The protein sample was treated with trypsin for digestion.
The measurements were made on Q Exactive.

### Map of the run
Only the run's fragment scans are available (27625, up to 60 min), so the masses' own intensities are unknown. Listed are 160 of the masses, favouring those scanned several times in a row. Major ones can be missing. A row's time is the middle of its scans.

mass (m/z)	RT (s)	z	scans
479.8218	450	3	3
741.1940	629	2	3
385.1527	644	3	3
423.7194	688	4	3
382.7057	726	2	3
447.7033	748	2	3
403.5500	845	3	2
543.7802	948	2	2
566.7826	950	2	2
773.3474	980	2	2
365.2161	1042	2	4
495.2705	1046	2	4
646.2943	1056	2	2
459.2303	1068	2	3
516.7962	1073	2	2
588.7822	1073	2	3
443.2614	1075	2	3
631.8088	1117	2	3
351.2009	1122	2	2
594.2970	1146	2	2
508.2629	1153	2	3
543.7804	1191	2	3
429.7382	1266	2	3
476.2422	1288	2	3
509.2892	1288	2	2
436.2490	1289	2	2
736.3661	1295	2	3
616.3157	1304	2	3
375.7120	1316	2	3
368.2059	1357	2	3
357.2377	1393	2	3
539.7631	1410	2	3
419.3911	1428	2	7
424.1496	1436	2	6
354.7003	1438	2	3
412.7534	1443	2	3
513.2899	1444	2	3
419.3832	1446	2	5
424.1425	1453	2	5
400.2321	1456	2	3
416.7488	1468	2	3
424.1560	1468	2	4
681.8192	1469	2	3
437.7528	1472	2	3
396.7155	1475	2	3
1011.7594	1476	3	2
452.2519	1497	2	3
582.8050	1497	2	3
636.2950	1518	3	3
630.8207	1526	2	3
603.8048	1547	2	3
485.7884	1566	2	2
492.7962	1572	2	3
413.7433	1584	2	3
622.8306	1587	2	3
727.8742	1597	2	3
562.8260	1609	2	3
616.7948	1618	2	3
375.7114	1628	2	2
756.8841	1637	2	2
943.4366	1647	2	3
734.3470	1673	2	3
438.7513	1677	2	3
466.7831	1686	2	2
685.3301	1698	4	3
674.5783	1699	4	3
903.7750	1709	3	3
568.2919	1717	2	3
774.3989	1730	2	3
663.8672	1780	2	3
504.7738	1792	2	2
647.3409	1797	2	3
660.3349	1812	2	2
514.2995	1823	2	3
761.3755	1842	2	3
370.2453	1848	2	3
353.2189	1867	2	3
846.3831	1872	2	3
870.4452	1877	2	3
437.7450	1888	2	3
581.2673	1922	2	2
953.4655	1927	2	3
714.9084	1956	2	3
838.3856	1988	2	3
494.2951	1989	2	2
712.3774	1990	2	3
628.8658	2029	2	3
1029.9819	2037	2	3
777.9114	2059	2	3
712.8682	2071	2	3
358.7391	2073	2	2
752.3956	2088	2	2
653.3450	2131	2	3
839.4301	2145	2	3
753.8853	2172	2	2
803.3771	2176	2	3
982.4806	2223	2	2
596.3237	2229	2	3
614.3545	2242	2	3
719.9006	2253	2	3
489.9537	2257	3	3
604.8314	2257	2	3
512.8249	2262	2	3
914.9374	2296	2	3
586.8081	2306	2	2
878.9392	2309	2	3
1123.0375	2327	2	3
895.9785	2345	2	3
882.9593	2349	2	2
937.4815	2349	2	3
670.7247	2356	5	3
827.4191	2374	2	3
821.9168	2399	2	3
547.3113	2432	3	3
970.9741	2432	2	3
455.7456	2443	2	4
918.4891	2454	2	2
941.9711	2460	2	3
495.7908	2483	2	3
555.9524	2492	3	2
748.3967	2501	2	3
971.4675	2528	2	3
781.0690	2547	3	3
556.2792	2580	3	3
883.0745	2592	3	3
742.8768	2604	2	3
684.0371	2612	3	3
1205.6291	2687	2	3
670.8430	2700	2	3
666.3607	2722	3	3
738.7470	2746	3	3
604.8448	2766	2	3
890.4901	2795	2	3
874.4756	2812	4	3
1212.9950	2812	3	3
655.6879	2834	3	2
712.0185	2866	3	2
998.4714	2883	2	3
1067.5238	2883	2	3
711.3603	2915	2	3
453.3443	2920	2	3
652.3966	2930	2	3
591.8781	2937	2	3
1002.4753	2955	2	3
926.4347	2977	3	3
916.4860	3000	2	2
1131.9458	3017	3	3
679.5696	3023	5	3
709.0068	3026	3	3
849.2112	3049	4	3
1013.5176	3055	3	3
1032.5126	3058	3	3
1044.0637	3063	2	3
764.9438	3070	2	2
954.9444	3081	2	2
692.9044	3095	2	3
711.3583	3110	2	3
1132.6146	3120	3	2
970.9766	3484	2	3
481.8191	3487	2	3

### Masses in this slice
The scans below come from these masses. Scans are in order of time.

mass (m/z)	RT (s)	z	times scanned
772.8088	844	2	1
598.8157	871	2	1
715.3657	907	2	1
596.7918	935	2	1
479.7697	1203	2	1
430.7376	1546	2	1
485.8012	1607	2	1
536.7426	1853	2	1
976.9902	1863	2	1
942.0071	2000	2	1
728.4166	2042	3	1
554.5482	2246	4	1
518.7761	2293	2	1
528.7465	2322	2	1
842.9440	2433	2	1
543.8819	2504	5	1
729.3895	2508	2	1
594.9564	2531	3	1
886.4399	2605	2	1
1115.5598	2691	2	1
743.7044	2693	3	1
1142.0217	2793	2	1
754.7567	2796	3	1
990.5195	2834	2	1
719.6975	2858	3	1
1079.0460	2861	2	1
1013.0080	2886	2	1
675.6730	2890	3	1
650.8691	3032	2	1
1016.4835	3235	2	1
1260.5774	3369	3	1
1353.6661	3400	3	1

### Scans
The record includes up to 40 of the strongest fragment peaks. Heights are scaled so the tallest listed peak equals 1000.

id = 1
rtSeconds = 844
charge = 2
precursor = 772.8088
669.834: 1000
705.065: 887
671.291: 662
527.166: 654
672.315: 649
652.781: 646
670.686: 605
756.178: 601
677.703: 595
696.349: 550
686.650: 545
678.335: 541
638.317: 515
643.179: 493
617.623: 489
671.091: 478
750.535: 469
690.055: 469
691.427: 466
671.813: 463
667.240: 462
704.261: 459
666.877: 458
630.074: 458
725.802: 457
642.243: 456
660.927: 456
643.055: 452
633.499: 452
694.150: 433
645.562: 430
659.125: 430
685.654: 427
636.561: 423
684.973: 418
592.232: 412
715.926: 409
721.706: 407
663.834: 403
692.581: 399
Likeliest peptide: unknown

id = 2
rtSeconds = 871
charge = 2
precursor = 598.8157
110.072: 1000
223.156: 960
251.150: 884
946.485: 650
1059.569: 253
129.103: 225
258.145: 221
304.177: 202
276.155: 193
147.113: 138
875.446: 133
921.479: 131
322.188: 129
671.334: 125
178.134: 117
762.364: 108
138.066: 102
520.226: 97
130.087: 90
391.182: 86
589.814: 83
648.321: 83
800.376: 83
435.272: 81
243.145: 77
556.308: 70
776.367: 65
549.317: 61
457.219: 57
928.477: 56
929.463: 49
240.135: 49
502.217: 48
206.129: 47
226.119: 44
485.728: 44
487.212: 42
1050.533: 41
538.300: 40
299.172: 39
Likeliest peptide: HLALNKEDEK (confidence 0.99)
Fragment annotation:
110.072 imm(H)
223.156 a2
251.150 b2
946.485 y8
1059.569 y9
129.103 y1-H2O
258.145 y2-H2O
304.177 b3-H2O
276.155 y2
147.113 y1
875.446 y7
921.479 b8
322.188 b3
762.364 y6
520.226 y4
130.087 y1-NH3
391.182 y3
589.814 precursor-H2O++
648.321 y5
435.272 b4
243.145 int(NK)
549.317 b5
928.477 y8-H2O
929.463 y8-NH3
502.217 y4-H2O
487.212 int(NKED)
299.172 int(ALN)

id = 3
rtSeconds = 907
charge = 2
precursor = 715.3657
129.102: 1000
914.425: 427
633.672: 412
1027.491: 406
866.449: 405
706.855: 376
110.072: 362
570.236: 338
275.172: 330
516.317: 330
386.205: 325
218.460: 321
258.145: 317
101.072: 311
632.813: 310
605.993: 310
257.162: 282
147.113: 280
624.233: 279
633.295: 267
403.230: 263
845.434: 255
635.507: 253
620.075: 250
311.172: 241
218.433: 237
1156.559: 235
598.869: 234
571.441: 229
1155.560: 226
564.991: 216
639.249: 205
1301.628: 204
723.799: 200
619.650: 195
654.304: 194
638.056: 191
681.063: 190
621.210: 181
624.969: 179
Likeliest peptide: KAEQQAEELQQK (confidence 0.90)
Fragment annotation:
129.102 y1-H2O
914.425 b8
1027.491 b9
706.855 precursor-NH3++
275.172 y2
516.317 y4
386.205 y3-NH3
258.145 y2-NH3
101.072 imm(Q)
257.162 y2-H2O
147.113 y1
403.230 y3
845.434 y7
311.172 b3-H2O
1156.559 b10 isotope
1155.560 b10
1301.628 y11

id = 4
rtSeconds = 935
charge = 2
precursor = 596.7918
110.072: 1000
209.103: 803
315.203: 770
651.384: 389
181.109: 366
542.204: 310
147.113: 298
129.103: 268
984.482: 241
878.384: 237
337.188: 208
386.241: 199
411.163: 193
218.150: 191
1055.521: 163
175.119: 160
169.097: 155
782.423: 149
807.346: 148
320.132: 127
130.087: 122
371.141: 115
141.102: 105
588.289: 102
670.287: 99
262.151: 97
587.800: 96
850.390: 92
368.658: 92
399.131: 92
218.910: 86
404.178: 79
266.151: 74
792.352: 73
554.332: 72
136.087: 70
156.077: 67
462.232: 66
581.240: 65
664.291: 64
Likeliest peptide: HASDMPPAAPAK (confidence 0.99)
Fragment annotation:
110.072 imm(H)
209.103 b2
315.203 y3
651.384 y7
181.109 a2
542.204 b5
147.113 y1
129.103 y1-H2O
984.482 y10
878.384 b9
337.188 int(PPAA)
386.241 y4
411.163 b4
218.150 y2
1055.521 y11
169.097 int(PA)
782.423 y8
807.346 b8
320.132 b6++
130.087 y1-NH3
141.102 int(PA-CO)
850.390 a9
368.658 b7++
404.178 b8++
266.151 int(PPA)
554.332 y6

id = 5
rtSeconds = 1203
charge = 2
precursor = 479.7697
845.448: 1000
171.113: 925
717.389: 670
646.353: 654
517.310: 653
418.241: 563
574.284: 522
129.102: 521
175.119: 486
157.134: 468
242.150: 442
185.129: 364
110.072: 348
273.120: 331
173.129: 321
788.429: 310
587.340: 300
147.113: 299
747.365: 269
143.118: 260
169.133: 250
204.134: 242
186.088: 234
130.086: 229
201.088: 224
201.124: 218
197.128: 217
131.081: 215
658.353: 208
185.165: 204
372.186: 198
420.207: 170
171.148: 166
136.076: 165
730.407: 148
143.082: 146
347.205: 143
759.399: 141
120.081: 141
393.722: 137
Likeliest peptide: IGAAEALASR (confidence 0.99)
Fragment annotation:
845.448 y9
171.113 b2
717.389 y7
646.353 y6
517.310 y5
175.119 y1
242.150 b3
788.429 y8
143.118 a2

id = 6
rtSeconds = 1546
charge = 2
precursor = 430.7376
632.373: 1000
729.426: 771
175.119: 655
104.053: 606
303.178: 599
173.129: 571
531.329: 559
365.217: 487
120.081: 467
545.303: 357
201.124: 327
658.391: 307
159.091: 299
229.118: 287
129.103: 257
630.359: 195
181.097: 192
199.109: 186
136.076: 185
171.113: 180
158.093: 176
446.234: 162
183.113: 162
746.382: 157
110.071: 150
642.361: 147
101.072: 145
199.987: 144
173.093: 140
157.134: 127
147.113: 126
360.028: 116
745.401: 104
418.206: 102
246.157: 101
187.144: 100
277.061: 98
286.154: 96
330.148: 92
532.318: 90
Likeliest peptide: MPTVSGLR (confidence 0.95)
Fragment annotation:
632.373 y6
729.426 y7
175.119 y1
104.053 imm(M)
531.329 y5
365.217 y7++
158.093 y1-NH3
330.148 b3

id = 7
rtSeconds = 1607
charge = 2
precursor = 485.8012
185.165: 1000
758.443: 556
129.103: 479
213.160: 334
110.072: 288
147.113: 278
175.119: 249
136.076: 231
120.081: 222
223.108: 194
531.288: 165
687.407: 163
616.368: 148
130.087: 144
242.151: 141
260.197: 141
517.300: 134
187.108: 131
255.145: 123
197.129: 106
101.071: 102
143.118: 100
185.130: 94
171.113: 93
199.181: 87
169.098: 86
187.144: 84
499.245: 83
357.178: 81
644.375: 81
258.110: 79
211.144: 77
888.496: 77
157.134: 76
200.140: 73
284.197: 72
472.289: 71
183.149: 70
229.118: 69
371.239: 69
Likeliest peptide: LVAAVEQLK (confidence 0.99)
Fragment annotation:
185.165 a2
758.443 y7
129.103 y1-H2O
213.160 b2
147.113 y1
687.407 y6
616.368 y5
130.087 y1-NH3
242.151 int(QL)
260.197 y2
517.300 y4
101.071 imm(Q)
143.118 int(VA-CO)
171.113 int(VA)
357.178 int(VEQ)
258.110 int(EQ)
284.197 b3
229.118 int(VE)

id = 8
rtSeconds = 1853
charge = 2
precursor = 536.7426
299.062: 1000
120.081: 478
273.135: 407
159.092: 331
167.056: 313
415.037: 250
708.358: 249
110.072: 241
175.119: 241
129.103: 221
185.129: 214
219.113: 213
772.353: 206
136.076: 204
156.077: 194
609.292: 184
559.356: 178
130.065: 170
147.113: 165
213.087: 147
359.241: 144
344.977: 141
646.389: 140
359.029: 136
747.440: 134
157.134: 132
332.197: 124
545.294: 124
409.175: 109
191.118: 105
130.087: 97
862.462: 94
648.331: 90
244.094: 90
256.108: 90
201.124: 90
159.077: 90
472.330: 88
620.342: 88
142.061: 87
Likeliest peptide: NWYSLM[Oxidation]DK (confidence 0.99)
Fragment annotation:
273.135 a2
159.092 imm(W)
708.358 y6-CH4SO
129.103 y1-H2O
772.353 y6
136.076 imm(Y)
609.292 y5
147.113 y1
545.294 y5-CH4SO
409.175 y3
130.087 y1-NH3

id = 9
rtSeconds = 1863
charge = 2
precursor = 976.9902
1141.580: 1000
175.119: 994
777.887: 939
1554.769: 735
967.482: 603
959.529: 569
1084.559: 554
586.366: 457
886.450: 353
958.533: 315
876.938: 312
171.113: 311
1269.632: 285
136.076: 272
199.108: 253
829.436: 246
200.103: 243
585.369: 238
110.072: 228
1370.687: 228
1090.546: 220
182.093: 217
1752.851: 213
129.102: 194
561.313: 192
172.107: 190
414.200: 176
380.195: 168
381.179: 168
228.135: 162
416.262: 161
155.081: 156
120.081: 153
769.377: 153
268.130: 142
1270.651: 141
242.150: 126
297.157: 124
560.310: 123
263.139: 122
Likeliest peptide: QAPTPSTQGPTGPNGSWLR with an M+1 precursor (confidence 0.99)
Fragment annotation:
1141.580 y11
175.119 y1
777.887 y15++
1554.769 y15
967.482 precursor-H2O++
1084.559 y10
886.450 y8
876.938 y17++
171.113 int(PT-CO)
1269.632 y12
199.108 int(PT)
829.436 y7
200.103 b2
1370.687 y13
182.093 b2-H2O
1752.851 y17
561.313 y4
172.107 a2
414.200 int(PSTQ)
380.195 b4-H2O
381.179 b4-NH3
155.081 int(GP)
769.377 y15-NH3++
297.157 b3

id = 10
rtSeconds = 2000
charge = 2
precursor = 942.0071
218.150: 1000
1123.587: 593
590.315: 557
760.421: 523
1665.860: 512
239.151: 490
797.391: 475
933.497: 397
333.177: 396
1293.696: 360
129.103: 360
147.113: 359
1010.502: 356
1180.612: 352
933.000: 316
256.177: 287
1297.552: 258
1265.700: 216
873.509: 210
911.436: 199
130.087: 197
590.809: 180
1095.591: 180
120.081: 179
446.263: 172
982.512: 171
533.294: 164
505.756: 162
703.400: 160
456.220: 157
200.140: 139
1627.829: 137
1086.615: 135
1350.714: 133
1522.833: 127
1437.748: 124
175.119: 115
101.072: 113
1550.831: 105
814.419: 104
Likeliest peptide: VRPNAGSDNVLGLGSLDAK (confidence 0.99)
Fragment annotation:
218.150 y2
1123.587 b11
590.315 y6
760.421 y8
1665.860 b17
239.151 b2-NH3
797.391 b8
933.497 precursor-NH3++
333.177 y3
1293.696 b13
129.103 y1-H2O
147.113 y1
1010.502 b10
1180.612 b12
933.000 precursor-H2O++
256.177 b2
1265.700 a13
873.509 y9
911.436 b9
130.087 y1-NH3
590.809 b12++
1095.591 a11
446.263 y4
982.512 a10
533.294 y5
505.756 b10++
703.400 y7
456.220 b9++
200.140 y2-H2O
1627.829 y17
1086.615 y11
1350.714 b14
1522.833 a16
1437.748 b15
1550.831 b16
814.419 y17++

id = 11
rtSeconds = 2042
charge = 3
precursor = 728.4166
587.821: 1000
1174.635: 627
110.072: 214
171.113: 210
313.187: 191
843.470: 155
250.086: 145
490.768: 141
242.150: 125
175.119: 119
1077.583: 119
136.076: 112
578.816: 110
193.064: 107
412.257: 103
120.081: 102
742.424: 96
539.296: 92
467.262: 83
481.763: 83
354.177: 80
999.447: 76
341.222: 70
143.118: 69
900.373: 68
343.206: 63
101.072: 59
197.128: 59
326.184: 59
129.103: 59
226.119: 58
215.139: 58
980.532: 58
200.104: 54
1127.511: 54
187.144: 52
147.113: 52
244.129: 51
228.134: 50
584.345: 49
Likeliest peptide: IGAGSVVLQAIPPHTTAAGVPAR (confidence 0.90)
Fragment annotation:
587.821 y12++
1174.635 y12
110.072 imm(H)
171.113 b2
313.187 int(LQA)
843.470 y9
490.768 y10++
242.150 b3
175.119 y1
1077.583 y11
578.816 y12-H2O++
412.257 int(VLQA)
742.424 y8
539.296 y11++
467.262 b6-H2O
481.763 y10-H2O++
341.222 int(VLQ)
143.118 a2
343.206 y3
101.072 imm(Q)
197.128 int(VP)
326.184 y3-NH3
226.119 int(GSV-H2O)
980.532 y10
200.104 int(QA)
244.129 int(GSV)
228.134 int(AGV)
584.345 b7

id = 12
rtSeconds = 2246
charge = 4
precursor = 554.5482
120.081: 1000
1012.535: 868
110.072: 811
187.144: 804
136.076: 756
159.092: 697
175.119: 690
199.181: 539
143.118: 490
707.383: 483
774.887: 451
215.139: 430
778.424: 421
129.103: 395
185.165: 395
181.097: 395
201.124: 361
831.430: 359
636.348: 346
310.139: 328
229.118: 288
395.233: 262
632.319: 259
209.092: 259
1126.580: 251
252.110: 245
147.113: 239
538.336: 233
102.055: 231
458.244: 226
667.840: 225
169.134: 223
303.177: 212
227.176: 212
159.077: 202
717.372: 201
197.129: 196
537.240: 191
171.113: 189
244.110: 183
Likeliest peptide: EPTLILDVAHNPHAAGYLAGR (confidence 0.99)
Fragment annotation:
1012.535 y10
110.072 imm(H)
187.144 int(TL-CO)
136.076 imm(Y)
175.119 y1
199.181 int(LI-CO)
143.118 int(VA-CO)
707.383 y7
774.887 y15++
215.139 int(TL)
778.424 y8
201.124 int(LD-CO)
831.430 y16++
636.348 y6
310.139 b3-H2O
229.118 int(LD)
632.319 y12++
209.092 b2-H2O
1126.580 y11
252.110 int(HN)
102.055 a1
458.244 y9++
667.840 y13++
303.177 y3
227.176 int(LI)
717.372 y14++
197.129 int(TL-H2O)
171.113 int(VA)

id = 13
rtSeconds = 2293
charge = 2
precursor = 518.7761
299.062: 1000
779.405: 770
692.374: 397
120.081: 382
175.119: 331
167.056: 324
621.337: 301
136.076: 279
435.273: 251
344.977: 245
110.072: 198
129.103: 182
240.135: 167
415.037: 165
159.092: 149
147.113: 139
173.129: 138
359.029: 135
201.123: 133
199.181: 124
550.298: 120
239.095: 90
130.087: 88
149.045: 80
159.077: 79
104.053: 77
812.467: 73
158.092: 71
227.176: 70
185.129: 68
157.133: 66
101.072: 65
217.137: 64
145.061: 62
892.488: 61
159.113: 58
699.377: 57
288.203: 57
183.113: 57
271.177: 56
Likeliest peptide: GSLSAADFLR (confidence 0.99)
Fragment annotation:
779.405 y7
692.374 y6
120.081 imm(F)
175.119 y1
621.337 y5
435.273 y3
240.135 b3-H2O
173.129 int(SL-CO)
201.123 int(SL)
550.298 y4
159.077 int(SA)
158.092 y1-NH3
145.061 b2
892.488 y8
288.203 y2
183.113 int(SL-H2O)
271.177 y2-NH3

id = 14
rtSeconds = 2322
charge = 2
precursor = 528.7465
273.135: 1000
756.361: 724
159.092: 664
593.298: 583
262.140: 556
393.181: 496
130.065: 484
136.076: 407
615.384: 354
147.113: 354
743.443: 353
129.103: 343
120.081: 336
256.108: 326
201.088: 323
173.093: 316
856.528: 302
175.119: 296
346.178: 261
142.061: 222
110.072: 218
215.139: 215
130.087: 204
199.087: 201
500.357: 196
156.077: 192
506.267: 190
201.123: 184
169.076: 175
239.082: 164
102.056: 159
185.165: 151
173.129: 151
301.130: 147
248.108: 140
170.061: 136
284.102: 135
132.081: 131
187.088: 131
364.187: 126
Compared with scan 8, this peptide measures about 15.99 Da lighter. Shared peaks include that scan's y1. Moved by the same mass: scan 8's y3 to 393.181, y5 to 593.298, y6 to 756.361.
Likeliest peptide: NWYSLMDK (confidence 0.99)
Fragment annotation:
273.135 a2
756.361 y6
159.092 imm(W)
593.298 y5
262.140 y2
393.181 y3
136.076 imm(Y)
147.113 y1
129.103 y1-H2O
346.178 int(YSL-H2O)
130.087 y1-NH3
506.267 y4
201.123 int(SL)
173.129 int(SL-CO)
301.130 b2
284.102 b2-NH3
364.187 int(YSL)

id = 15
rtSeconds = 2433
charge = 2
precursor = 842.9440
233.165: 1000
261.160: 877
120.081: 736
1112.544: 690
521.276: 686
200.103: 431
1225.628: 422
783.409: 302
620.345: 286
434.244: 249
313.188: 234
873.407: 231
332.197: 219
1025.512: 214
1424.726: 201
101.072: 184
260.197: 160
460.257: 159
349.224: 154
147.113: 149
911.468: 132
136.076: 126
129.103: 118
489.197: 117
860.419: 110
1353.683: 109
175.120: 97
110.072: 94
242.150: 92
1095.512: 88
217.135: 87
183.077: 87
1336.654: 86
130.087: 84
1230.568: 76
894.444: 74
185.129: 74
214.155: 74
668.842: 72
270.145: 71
Likeliest peptide: FLAQLSNQYVSC[Propionamide]LK (confidence 0.99)
Fragment annotation:
233.165 a2
261.160 b2
120.081 imm(F)
1112.544 y9
521.276 y4
200.103 int(AQ)
1225.628 y10
783.409 y6
620.345 y5
434.244 y3
313.188 int(LAQ)
332.197 b3
1025.512 y8
1424.726 y12
101.072 imm(Q)
260.197 y2
460.257 b4
147.113 y1
911.468 y7
136.076 imm(Y)
129.103 y1-H2O
1353.683 y11
242.150 int(QL)
1095.512 y9-NH3
1336.654 y11-NH3
130.087 y1-NH3
894.444 y7-NH3
185.129 int(LA)
214.155 int(QL-CO)

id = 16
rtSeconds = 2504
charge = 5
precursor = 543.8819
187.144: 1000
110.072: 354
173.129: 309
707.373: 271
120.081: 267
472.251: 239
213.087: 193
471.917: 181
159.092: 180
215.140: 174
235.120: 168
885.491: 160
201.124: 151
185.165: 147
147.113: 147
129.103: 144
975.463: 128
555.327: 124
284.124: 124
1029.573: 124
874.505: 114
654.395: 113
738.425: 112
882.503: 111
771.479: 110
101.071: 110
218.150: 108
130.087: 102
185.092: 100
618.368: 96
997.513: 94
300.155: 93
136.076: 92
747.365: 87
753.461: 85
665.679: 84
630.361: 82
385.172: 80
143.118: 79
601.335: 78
Likeliest peptide: IC[Propionamide]SIPHPSYHEEALAQHILTWAK (confidence 0.60) / other (confidence 0.40)
Fragment annotation:
110.072 imm(H)
159.092 imm(W)
201.124 y2-NH3
147.113 y1
129.103 y1-H2O
101.071 imm(Q)
218.150 y2
130.087 y1-NH3
618.368 y5
997.513 y17++
136.076 imm(Y)
601.335 y5-NH3

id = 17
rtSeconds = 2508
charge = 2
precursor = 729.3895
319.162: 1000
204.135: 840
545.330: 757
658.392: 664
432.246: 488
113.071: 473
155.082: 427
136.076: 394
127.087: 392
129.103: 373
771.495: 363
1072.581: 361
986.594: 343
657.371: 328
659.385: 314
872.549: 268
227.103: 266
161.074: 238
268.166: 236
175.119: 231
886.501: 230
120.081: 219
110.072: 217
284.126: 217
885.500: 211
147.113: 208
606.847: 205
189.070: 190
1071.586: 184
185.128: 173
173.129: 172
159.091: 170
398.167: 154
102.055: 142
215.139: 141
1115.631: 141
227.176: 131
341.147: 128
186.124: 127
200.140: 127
Likeliest peptide: GMGPENTLILIDGK (confidence 0.99)
Fragment annotation:
319.162 y3
204.135 y2
545.330 y5
432.246 y4
155.082 int(GP)
127.087 int(GP-CO)
129.103 y1-H2O
771.495 y7
986.594 y9
872.549 y8
227.103 int(PE)
161.074 a2
284.126 int(GPE)
147.113 y1
606.847 y11++
189.070 b2
398.167 int(GPEN)
102.055 imm(E)
215.139 int(TL)
1115.631 y10
227.176 int(LI)
341.147 int(PEN)
186.124 y2-H2O

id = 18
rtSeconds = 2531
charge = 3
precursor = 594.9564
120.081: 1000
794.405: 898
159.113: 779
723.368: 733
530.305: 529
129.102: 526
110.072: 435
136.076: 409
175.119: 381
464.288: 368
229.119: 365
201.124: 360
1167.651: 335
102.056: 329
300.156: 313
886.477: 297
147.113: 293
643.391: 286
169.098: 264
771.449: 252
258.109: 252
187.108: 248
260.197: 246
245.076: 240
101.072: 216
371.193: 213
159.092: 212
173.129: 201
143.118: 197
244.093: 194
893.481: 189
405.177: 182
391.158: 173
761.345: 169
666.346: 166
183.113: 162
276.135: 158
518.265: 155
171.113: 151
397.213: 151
Likeliest peptide: IDAAFQDEVAGSDGFLK (confidence 0.99)
Fragment annotation:
120.081 imm(F)
794.405 y8
723.368 y7
129.102 y1-H2O
464.288 y4
229.119 b2
201.124 a2
102.056 imm(E)
300.156 b3
147.113 y1
258.109 int(DAA)
260.197 y2
245.076 int(DE)
101.072 imm(Q)
371.193 b4
143.118 int(VA-CO)
244.093 int(QD)
893.481 y9
405.177 int(DAAF)
761.345 b7
666.346 y6
276.135 int(FQ)
518.265 b5
171.113 int(VA)

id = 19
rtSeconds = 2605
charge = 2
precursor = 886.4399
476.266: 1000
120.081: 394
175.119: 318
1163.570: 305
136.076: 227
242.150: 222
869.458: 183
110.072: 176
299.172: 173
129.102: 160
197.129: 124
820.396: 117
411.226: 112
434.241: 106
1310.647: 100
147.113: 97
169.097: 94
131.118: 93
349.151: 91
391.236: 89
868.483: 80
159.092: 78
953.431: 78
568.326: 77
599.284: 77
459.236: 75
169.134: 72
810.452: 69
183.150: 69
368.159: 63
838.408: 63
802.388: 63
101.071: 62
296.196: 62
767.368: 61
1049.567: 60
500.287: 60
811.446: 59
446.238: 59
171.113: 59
Likeliest peptide: LQGYFPIDASSFANNK (confidence 0.99)
Fragment annotation:
120.081 imm(F)
1163.570 y11
136.076 imm(Y)
242.150 b2
299.172 b3
129.102 y1-H2O
820.396 y8-H2O
1310.647 y12
147.113 y1
349.151 int(QGY)
953.431 y9
368.159 int(GYF)
838.408 y8
101.071 imm(Q)
767.368 y7
446.238 y4

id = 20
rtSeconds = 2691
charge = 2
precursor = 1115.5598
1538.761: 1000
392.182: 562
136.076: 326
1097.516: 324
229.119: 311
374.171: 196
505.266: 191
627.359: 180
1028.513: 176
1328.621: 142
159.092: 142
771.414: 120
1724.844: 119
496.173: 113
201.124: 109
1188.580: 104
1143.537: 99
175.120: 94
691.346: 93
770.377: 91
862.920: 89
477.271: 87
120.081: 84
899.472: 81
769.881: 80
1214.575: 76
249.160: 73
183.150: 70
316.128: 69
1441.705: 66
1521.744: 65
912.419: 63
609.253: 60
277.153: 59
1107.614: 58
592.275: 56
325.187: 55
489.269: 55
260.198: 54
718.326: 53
Likeliest peptide: EVYLWPINADEQGSPQQVR with an M+1 precursor (confidence 0.99)
Fragment annotation:
1538.761 y14
392.182 b3
136.076 imm(Y)
229.119 b2
374.171 b3-H2O
505.266 b4
627.359 y5
1028.513 y9
1328.621 y12
159.092 imm(W)
771.414 y7
1724.844 y15
201.124 a2
1143.537 y10
175.120 y1
691.346 b5
770.377 y14++ isotope
862.920 y15++
477.271 a4
899.472 y8
769.881 y14++
1214.575 y11
249.160 int(YL-CO)
1441.705 y13
1521.744 y14-NH3
277.153 int(YL)
325.187 int(PIN)

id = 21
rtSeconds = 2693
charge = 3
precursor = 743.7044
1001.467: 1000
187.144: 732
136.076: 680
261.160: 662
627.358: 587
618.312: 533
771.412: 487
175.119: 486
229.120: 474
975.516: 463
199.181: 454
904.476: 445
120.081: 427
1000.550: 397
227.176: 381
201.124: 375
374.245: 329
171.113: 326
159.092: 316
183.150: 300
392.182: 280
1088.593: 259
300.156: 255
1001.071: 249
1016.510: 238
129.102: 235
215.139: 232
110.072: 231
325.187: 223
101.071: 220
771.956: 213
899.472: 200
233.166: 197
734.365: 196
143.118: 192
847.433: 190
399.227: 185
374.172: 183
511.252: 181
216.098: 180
Likeliest peptide: EVYLWPINADEQGSPQQVR (confidence 0.90)
Fragment annotation:
136.076 imm(Y)
627.358 y5
771.412 y7
175.119 y1
229.120 b2
201.124 a2
159.092 imm(W)
392.182 b3
325.187 int(PIN)
101.071 imm(Q)
899.472 y8
374.172 b3-H2O
511.252 int(PINAD)

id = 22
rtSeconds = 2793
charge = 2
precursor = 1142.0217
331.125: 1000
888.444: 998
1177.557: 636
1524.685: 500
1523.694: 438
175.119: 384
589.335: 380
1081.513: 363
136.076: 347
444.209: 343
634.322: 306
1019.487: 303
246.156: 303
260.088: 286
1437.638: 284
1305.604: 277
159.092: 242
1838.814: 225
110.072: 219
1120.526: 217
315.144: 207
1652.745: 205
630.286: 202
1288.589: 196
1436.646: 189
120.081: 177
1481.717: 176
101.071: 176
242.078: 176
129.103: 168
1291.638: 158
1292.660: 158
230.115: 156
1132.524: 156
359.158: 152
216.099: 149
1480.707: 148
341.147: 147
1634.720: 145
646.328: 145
Likeliest peptide: DSGAIWQSMQGTMPSDLTEAR with an M+2 precursor (confidence 0.85) / DSGAIWQ[Deamidated]SMQGTMPSDLTEAR with an M+1 precursor (confidence 0.15)
Deamidation and a 13C precursor both add about 1 Da.
Fragment annotation for the first candidate:
331.125 b4
888.444 y8
1177.557 y11
1524.685 y14 isotope
1523.694 y14
175.119 y1
589.335 y5
444.209 b5
1019.487 y9
246.156 y2
260.088 b3
1437.638 y13 isotope
1305.604 y12
159.092 imm(W)
1120.526 y10
315.144 int(WQ)
630.286 b6
1288.589 y12-NH3
1436.646 y13
101.071 imm(Q)
242.078 b3-H2O
1132.524 precursor-NH3++
216.099 int(QS)
1634.720 y15-NH3

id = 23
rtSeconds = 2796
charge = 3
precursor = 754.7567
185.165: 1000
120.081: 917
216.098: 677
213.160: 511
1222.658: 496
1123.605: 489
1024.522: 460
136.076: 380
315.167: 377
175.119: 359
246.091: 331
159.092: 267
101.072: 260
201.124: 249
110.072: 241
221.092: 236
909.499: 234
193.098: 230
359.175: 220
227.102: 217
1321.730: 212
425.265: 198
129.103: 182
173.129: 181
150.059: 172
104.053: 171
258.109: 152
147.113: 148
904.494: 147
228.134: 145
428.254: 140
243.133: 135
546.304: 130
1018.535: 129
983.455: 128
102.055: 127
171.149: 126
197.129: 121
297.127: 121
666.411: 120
Likeliest peptide: LVSQVLETAVVVDNEQIHLR (confidence 0.99)
Fragment annotation:
185.165 a2
216.098 int(SQ)
213.160 b2
1222.658 y10
1123.605 y9
1024.522 y8
315.167 int(VSQ)
175.119 y1
101.072 imm(Q)
110.072 imm(H)
909.499 y7
1321.730 y11
425.265 y3
258.109 int(EQ)
228.134 int(QV)
428.254 b4
102.055 imm(E)
666.411 y5

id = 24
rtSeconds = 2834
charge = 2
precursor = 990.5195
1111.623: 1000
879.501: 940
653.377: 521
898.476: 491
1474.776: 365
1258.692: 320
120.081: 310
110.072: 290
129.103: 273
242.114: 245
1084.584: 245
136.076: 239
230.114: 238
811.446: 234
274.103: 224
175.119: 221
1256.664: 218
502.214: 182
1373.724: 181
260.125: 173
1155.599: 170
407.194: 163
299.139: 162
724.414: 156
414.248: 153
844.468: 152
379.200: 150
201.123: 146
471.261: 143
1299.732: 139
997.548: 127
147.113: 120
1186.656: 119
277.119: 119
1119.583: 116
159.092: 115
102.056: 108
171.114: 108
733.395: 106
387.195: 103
Likeliest peptide: SGEIDITNSAIPPYLYVK (confidence 0.90)
Fragment annotation:
879.501 y7
129.103 y1-H2O
136.076 imm(Y)
274.103 b3
502.214 b5
147.113 y1
102.056 imm(E)
387.195 b4

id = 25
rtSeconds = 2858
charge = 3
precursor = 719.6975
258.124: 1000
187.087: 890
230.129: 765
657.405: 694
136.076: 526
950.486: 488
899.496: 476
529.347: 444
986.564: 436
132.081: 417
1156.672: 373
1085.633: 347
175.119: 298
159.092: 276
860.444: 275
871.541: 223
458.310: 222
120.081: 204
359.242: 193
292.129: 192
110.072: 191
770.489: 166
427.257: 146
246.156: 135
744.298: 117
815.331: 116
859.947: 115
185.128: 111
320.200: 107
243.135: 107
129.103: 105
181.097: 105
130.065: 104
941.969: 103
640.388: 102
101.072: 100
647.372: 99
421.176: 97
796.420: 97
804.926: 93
Likeliest peptide: AWYQEEGHAVDTIQAVLAR (confidence 0.99)
Fragment annotation:
258.124 b2
230.129 a2
657.405 y6
136.076 imm(Y)
950.486 y17++
529.347 y5
986.564 y9
1156.672 y11
1085.633 y10
175.119 y1
159.092 imm(W)
860.444 y16-NH3++
871.541 y8
458.310 y4
359.242 y3
292.129 int(YQ)
110.072 imm(H)
770.489 y7
246.156 y2
859.947 y16-H2O++
185.128 int(LA)
941.969 y17-NH3++
101.072 imm(Q)
647.372 y12++
421.176 int(YQE)
804.926 y15++

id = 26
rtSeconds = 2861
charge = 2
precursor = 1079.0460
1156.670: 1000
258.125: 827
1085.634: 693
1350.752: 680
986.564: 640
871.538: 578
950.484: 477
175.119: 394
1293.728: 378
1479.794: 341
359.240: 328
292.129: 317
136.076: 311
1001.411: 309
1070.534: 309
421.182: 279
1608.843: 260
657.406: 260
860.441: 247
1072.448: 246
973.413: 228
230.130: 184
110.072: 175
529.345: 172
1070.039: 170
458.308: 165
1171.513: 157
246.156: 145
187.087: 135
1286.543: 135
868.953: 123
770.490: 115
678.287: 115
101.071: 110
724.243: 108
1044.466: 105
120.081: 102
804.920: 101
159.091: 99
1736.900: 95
The same neutral mass as scan 25, in a different charge state and at about the same time. Recurring here: scan 25's y6, y7, y8, y9, y10, y11, y15++ and y17++.
Likeliest peptide: AWYQEEGHAVDTIQAVLAR (confidence 0.99)
Fragment annotation:
1156.670 y11
258.125 b2
1085.634 y10
1350.752 y13
986.564 y9
871.538 y8
950.484 y17++
175.119 y1
1293.728 y12
1479.794 y14
359.240 y3
292.129 int(YQ)
136.076 imm(Y)
1001.411 b8
1070.534 precursor-NH3++
1608.843 y15
657.406 y6
860.441 y16-NH3++
1072.448 b9
973.413 a8
230.130 a2
110.072 imm(H)
529.345 y5
1070.039 precursor-H2O++
458.308 y4
1171.513 b10
246.156 y2
1286.543 b11
868.953 y16++
770.490 y7
678.287 b5
101.071 imm(Q)
804.920 y15++
159.091 imm(W)
1736.900 y16

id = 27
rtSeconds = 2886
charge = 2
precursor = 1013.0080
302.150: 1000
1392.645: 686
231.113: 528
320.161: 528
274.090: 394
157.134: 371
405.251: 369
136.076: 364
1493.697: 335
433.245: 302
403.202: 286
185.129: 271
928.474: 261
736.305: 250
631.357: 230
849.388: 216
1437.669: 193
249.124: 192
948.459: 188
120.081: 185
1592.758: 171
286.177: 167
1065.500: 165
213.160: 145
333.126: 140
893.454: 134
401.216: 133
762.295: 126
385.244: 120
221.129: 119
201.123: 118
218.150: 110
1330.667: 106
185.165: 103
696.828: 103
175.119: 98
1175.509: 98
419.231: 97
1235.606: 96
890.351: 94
Likeliest peptide: FTAIVTPTEGDFDQWVAK (confidence 0.99)
Fragment annotation:
302.150 b3-H2O
1392.645 y12
231.113 b2-H2O
320.161 b3
157.134 int(AI-CO)
405.251 a4
1493.697 y13
433.245 b4
185.129 int(AI)
631.357 y5
249.124 b2
120.081 imm(F)
1592.758 y14
286.177 int(TAI)
1065.500 y9
213.160 int(IV)
893.454 y7
385.244 int(TAIV)
221.129 a2
201.123 y2-NH3
218.150 y2
185.165 int(IV-CO)
696.828 y12++

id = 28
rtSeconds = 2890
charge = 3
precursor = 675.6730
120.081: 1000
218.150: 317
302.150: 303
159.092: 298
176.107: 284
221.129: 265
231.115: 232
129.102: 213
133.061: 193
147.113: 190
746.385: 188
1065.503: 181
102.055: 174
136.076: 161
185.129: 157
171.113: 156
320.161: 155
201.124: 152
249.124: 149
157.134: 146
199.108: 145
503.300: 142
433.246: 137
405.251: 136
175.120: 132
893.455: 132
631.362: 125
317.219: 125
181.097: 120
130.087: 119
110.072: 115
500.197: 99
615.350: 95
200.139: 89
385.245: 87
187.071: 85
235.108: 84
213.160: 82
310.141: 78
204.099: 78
Same neutral mass as scan 27, at another charge and at about the same time. Recurring here: scan 27's b2, b3, b4, y2, y5, y7 and y9.
Likeliest peptide: FTAIVTPTEGDFDQWVAK (confidence 0.99)
Fragment annotation:
120.081 imm(F)
218.150 y2
302.150 b3-H2O
159.092 imm(W)
221.129 a2
231.115 b2-H2O
129.102 y1-H2O
147.113 y1
746.385 y6
1065.503 y9
102.055 imm(E)
185.129 int(AI)
171.113 int(VA)
320.161 b3
201.124 y2-NH3
249.124 b2
157.134 int(AI-CO)
199.108 int(TP)
503.300 y4
433.246 b4
405.251 a4
893.455 y7
631.362 y5
317.219 y3
181.097 int(TP-H2O)
130.087 y1-NH3
500.197 int(PTEGD)
615.350 b6-H2O
200.139 y2-H2O
385.245 int(TAIV)
187.071 int(EG)
213.160 int(IV)

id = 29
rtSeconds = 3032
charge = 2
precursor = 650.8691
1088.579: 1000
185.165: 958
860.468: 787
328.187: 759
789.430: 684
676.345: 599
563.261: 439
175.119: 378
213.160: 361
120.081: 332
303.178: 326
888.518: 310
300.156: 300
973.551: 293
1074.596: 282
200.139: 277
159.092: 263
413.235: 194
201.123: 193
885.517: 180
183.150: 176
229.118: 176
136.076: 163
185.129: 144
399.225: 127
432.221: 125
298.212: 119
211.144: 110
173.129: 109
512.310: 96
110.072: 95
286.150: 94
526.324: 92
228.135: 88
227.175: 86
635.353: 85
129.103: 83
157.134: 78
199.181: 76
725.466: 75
Likeliest peptide: LVDLALLMEQR (confidence 0.99)
Fragment annotation:
1088.579 y9
185.165 a2
860.468 y7
328.187 b3
789.430 y6
676.345 y5
563.261 y4
175.119 y1
213.160 b2
303.178 y2
300.156 int(DLA)
973.551 y8
201.123 int(DL-CO)
229.118 int(DL)
185.129 int(LA)
399.225 int(VDLA)
432.221 y3
298.212 int(LAL)
512.310 b5
286.150 y2-NH3
227.175 int(LL)
157.134 int(LA-CO)
199.181 int(LL-CO)

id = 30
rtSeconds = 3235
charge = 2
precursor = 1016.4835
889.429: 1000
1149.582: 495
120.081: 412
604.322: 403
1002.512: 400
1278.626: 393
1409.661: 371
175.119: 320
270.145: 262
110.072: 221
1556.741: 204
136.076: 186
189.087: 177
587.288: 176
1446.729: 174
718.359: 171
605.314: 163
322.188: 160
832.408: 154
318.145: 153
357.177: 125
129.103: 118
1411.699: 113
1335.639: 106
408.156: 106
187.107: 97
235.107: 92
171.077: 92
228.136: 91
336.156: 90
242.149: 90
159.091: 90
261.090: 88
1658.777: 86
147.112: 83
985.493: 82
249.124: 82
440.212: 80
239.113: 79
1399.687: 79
Likeliest peptide: TSVSTFMEFIGNNPNAFR (confidence 0.99)
Fragment annotation:
889.429 y8
1149.582 y10
120.081 imm(F)
604.322 y5
1002.512 y9
1278.626 y11
1409.661 y12
175.119 y1
270.145 b3-H2O
1556.741 y13
189.087 b2
718.359 y6
322.188 y2
832.408 y7
318.145 int(STF-H2O)
357.177 b4-H2O
408.156 int(FME)
187.107 int(SV)
171.077 b2-H2O
336.156 int(STF)
261.090 int(ME)
985.493 y9-NH3
249.124 int(TF)

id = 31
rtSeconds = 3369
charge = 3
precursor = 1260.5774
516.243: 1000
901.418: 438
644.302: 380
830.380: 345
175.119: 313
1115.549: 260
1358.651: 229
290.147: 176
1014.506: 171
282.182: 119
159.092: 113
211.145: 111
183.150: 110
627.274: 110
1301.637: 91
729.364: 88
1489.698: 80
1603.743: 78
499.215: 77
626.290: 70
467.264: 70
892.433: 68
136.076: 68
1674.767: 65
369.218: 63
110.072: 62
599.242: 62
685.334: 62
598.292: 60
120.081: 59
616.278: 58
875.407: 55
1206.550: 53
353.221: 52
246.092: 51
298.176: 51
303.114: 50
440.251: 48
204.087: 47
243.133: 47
Likeliest peptide: LEAGMNLYGQEMDEGVSPLAANMGWTIAWQPEDR (confidence 0.99)
Fragment annotation:
516.243 y4
901.418 y7
644.302 y5
830.380 y6
175.119 y1
1115.549 y9
1358.651 y11
290.147 y2
1014.506 y8
282.182 int(PLA)
159.092 imm(W)
211.145 int(PL)
183.150 int(PL-CO)
627.274 y5-NH3
1301.637 y10
729.364 b7
1489.698 y12
1603.743 y13
499.215 y4-NH3
626.290 y5-H2O
467.264 int(PLAAN)
892.433 b8
136.076 imm(Y)
1674.767 y14
616.278 b6
875.407 b8-NH3
1206.550 b11
353.221 int(PLAA)
246.092 int(MN)
298.176 int(SPL)
303.114 int(GMN)
243.133 b2

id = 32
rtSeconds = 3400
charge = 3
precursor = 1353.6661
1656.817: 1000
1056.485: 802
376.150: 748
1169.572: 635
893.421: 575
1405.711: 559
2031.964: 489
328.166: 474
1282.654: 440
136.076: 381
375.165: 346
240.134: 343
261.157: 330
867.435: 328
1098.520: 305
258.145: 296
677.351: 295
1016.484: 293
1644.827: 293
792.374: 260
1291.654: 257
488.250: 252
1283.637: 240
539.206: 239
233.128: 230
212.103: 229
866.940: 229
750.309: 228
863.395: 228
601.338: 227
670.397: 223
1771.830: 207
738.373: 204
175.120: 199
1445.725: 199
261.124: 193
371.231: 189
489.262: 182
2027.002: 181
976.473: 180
Likeliest peptide: GSIIANLLQEHDNPFTLYPYDPNYLLYTDTSDINK with an M+1 precursor (confidence 0.90)
Fragment annotation:
1656.817 y14
1056.485 y9
376.150 int(PYD)
1169.572 y10
893.421 y8
1405.711 b13
2031.964 y17
1282.654 y11
136.076 imm(Y)
375.165 int(PNY)
240.134 b3-H2O
261.157 y2
867.435 b16-NH3++
258.145 b3
677.351 y6
1016.484 y17++
792.374 y7
1291.654 b12
488.250 int(PNYL)
233.128 int(YP-CO)
212.103 int(NP)
866.940 b16-H2O++
750.309 int(PYDPNY)
601.338 int(PNYLL)
1771.830 y15
1445.725 y12
261.124 int(YP)
371.231 b4
489.262 y4
2027.002 b18

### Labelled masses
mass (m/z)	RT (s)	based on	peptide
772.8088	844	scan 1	unknown
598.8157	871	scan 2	HLALNKEDEK
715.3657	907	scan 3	KAEQQAEELQQK
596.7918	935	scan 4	HASDMPPAAPAK
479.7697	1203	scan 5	IGAAEALASR
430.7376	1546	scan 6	MPTVSGLR
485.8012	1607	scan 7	LVAAVEQLK
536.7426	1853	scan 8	NWYSLM[Oxidation]DK
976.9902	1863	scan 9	QAPTPSTQGPTGPNGSWLR with an M+1 precursor
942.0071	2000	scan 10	VRPNAGSDNVLGLGSLDAK
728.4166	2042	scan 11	IGAGSVVLQAIPPHTTAAGVPAR
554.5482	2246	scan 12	EPTLILDVAHNPHAAGYLAGR
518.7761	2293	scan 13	GSLSAADFLR
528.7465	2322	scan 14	NWYSLMDK
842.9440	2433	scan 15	FLAQLSNQYVSC[Propionamide]LK
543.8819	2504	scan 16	IC[Propionamide]SIPHPSYHEEALAQHILTWAK (uncertain)
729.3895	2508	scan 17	GMGPENTLILIDGK
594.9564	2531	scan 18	IDAAFQDEVAGSDGFLK
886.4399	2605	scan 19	LQGYFPIDASSFANNK
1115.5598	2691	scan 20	EVYLWPINADEQGSPQQVR with an M+1 precursor
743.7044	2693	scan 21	EVYLWPINADEQGSPQQVR
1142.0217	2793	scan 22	DSGAIWQSMQGTMPSDLTEAR with an M+2 precursor
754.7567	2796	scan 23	LVSQVLETAVVVDNEQIHLR
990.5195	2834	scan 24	SGEIDITNSAIPPYLYVK
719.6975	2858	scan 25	AWYQEEGHAVDTIQAVLAR
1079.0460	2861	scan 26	AWYQEEGHAVDTIQAVLAR
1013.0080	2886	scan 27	FTAIVTPTEGDFDQWVAK
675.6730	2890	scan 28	FTAIVTPTEGDFDQWVAK
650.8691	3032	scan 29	LVDLALLMEQR
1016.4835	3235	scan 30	TSVSTFMEFIGNNPNAFR
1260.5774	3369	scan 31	LEAGMNLYGQEMDEGVSPLAANMGWTIAWQPEDR
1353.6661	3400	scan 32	GSIIANLLQEHDNPFTLYPYDPNYLLYTDTSDINK with an M+1 precursor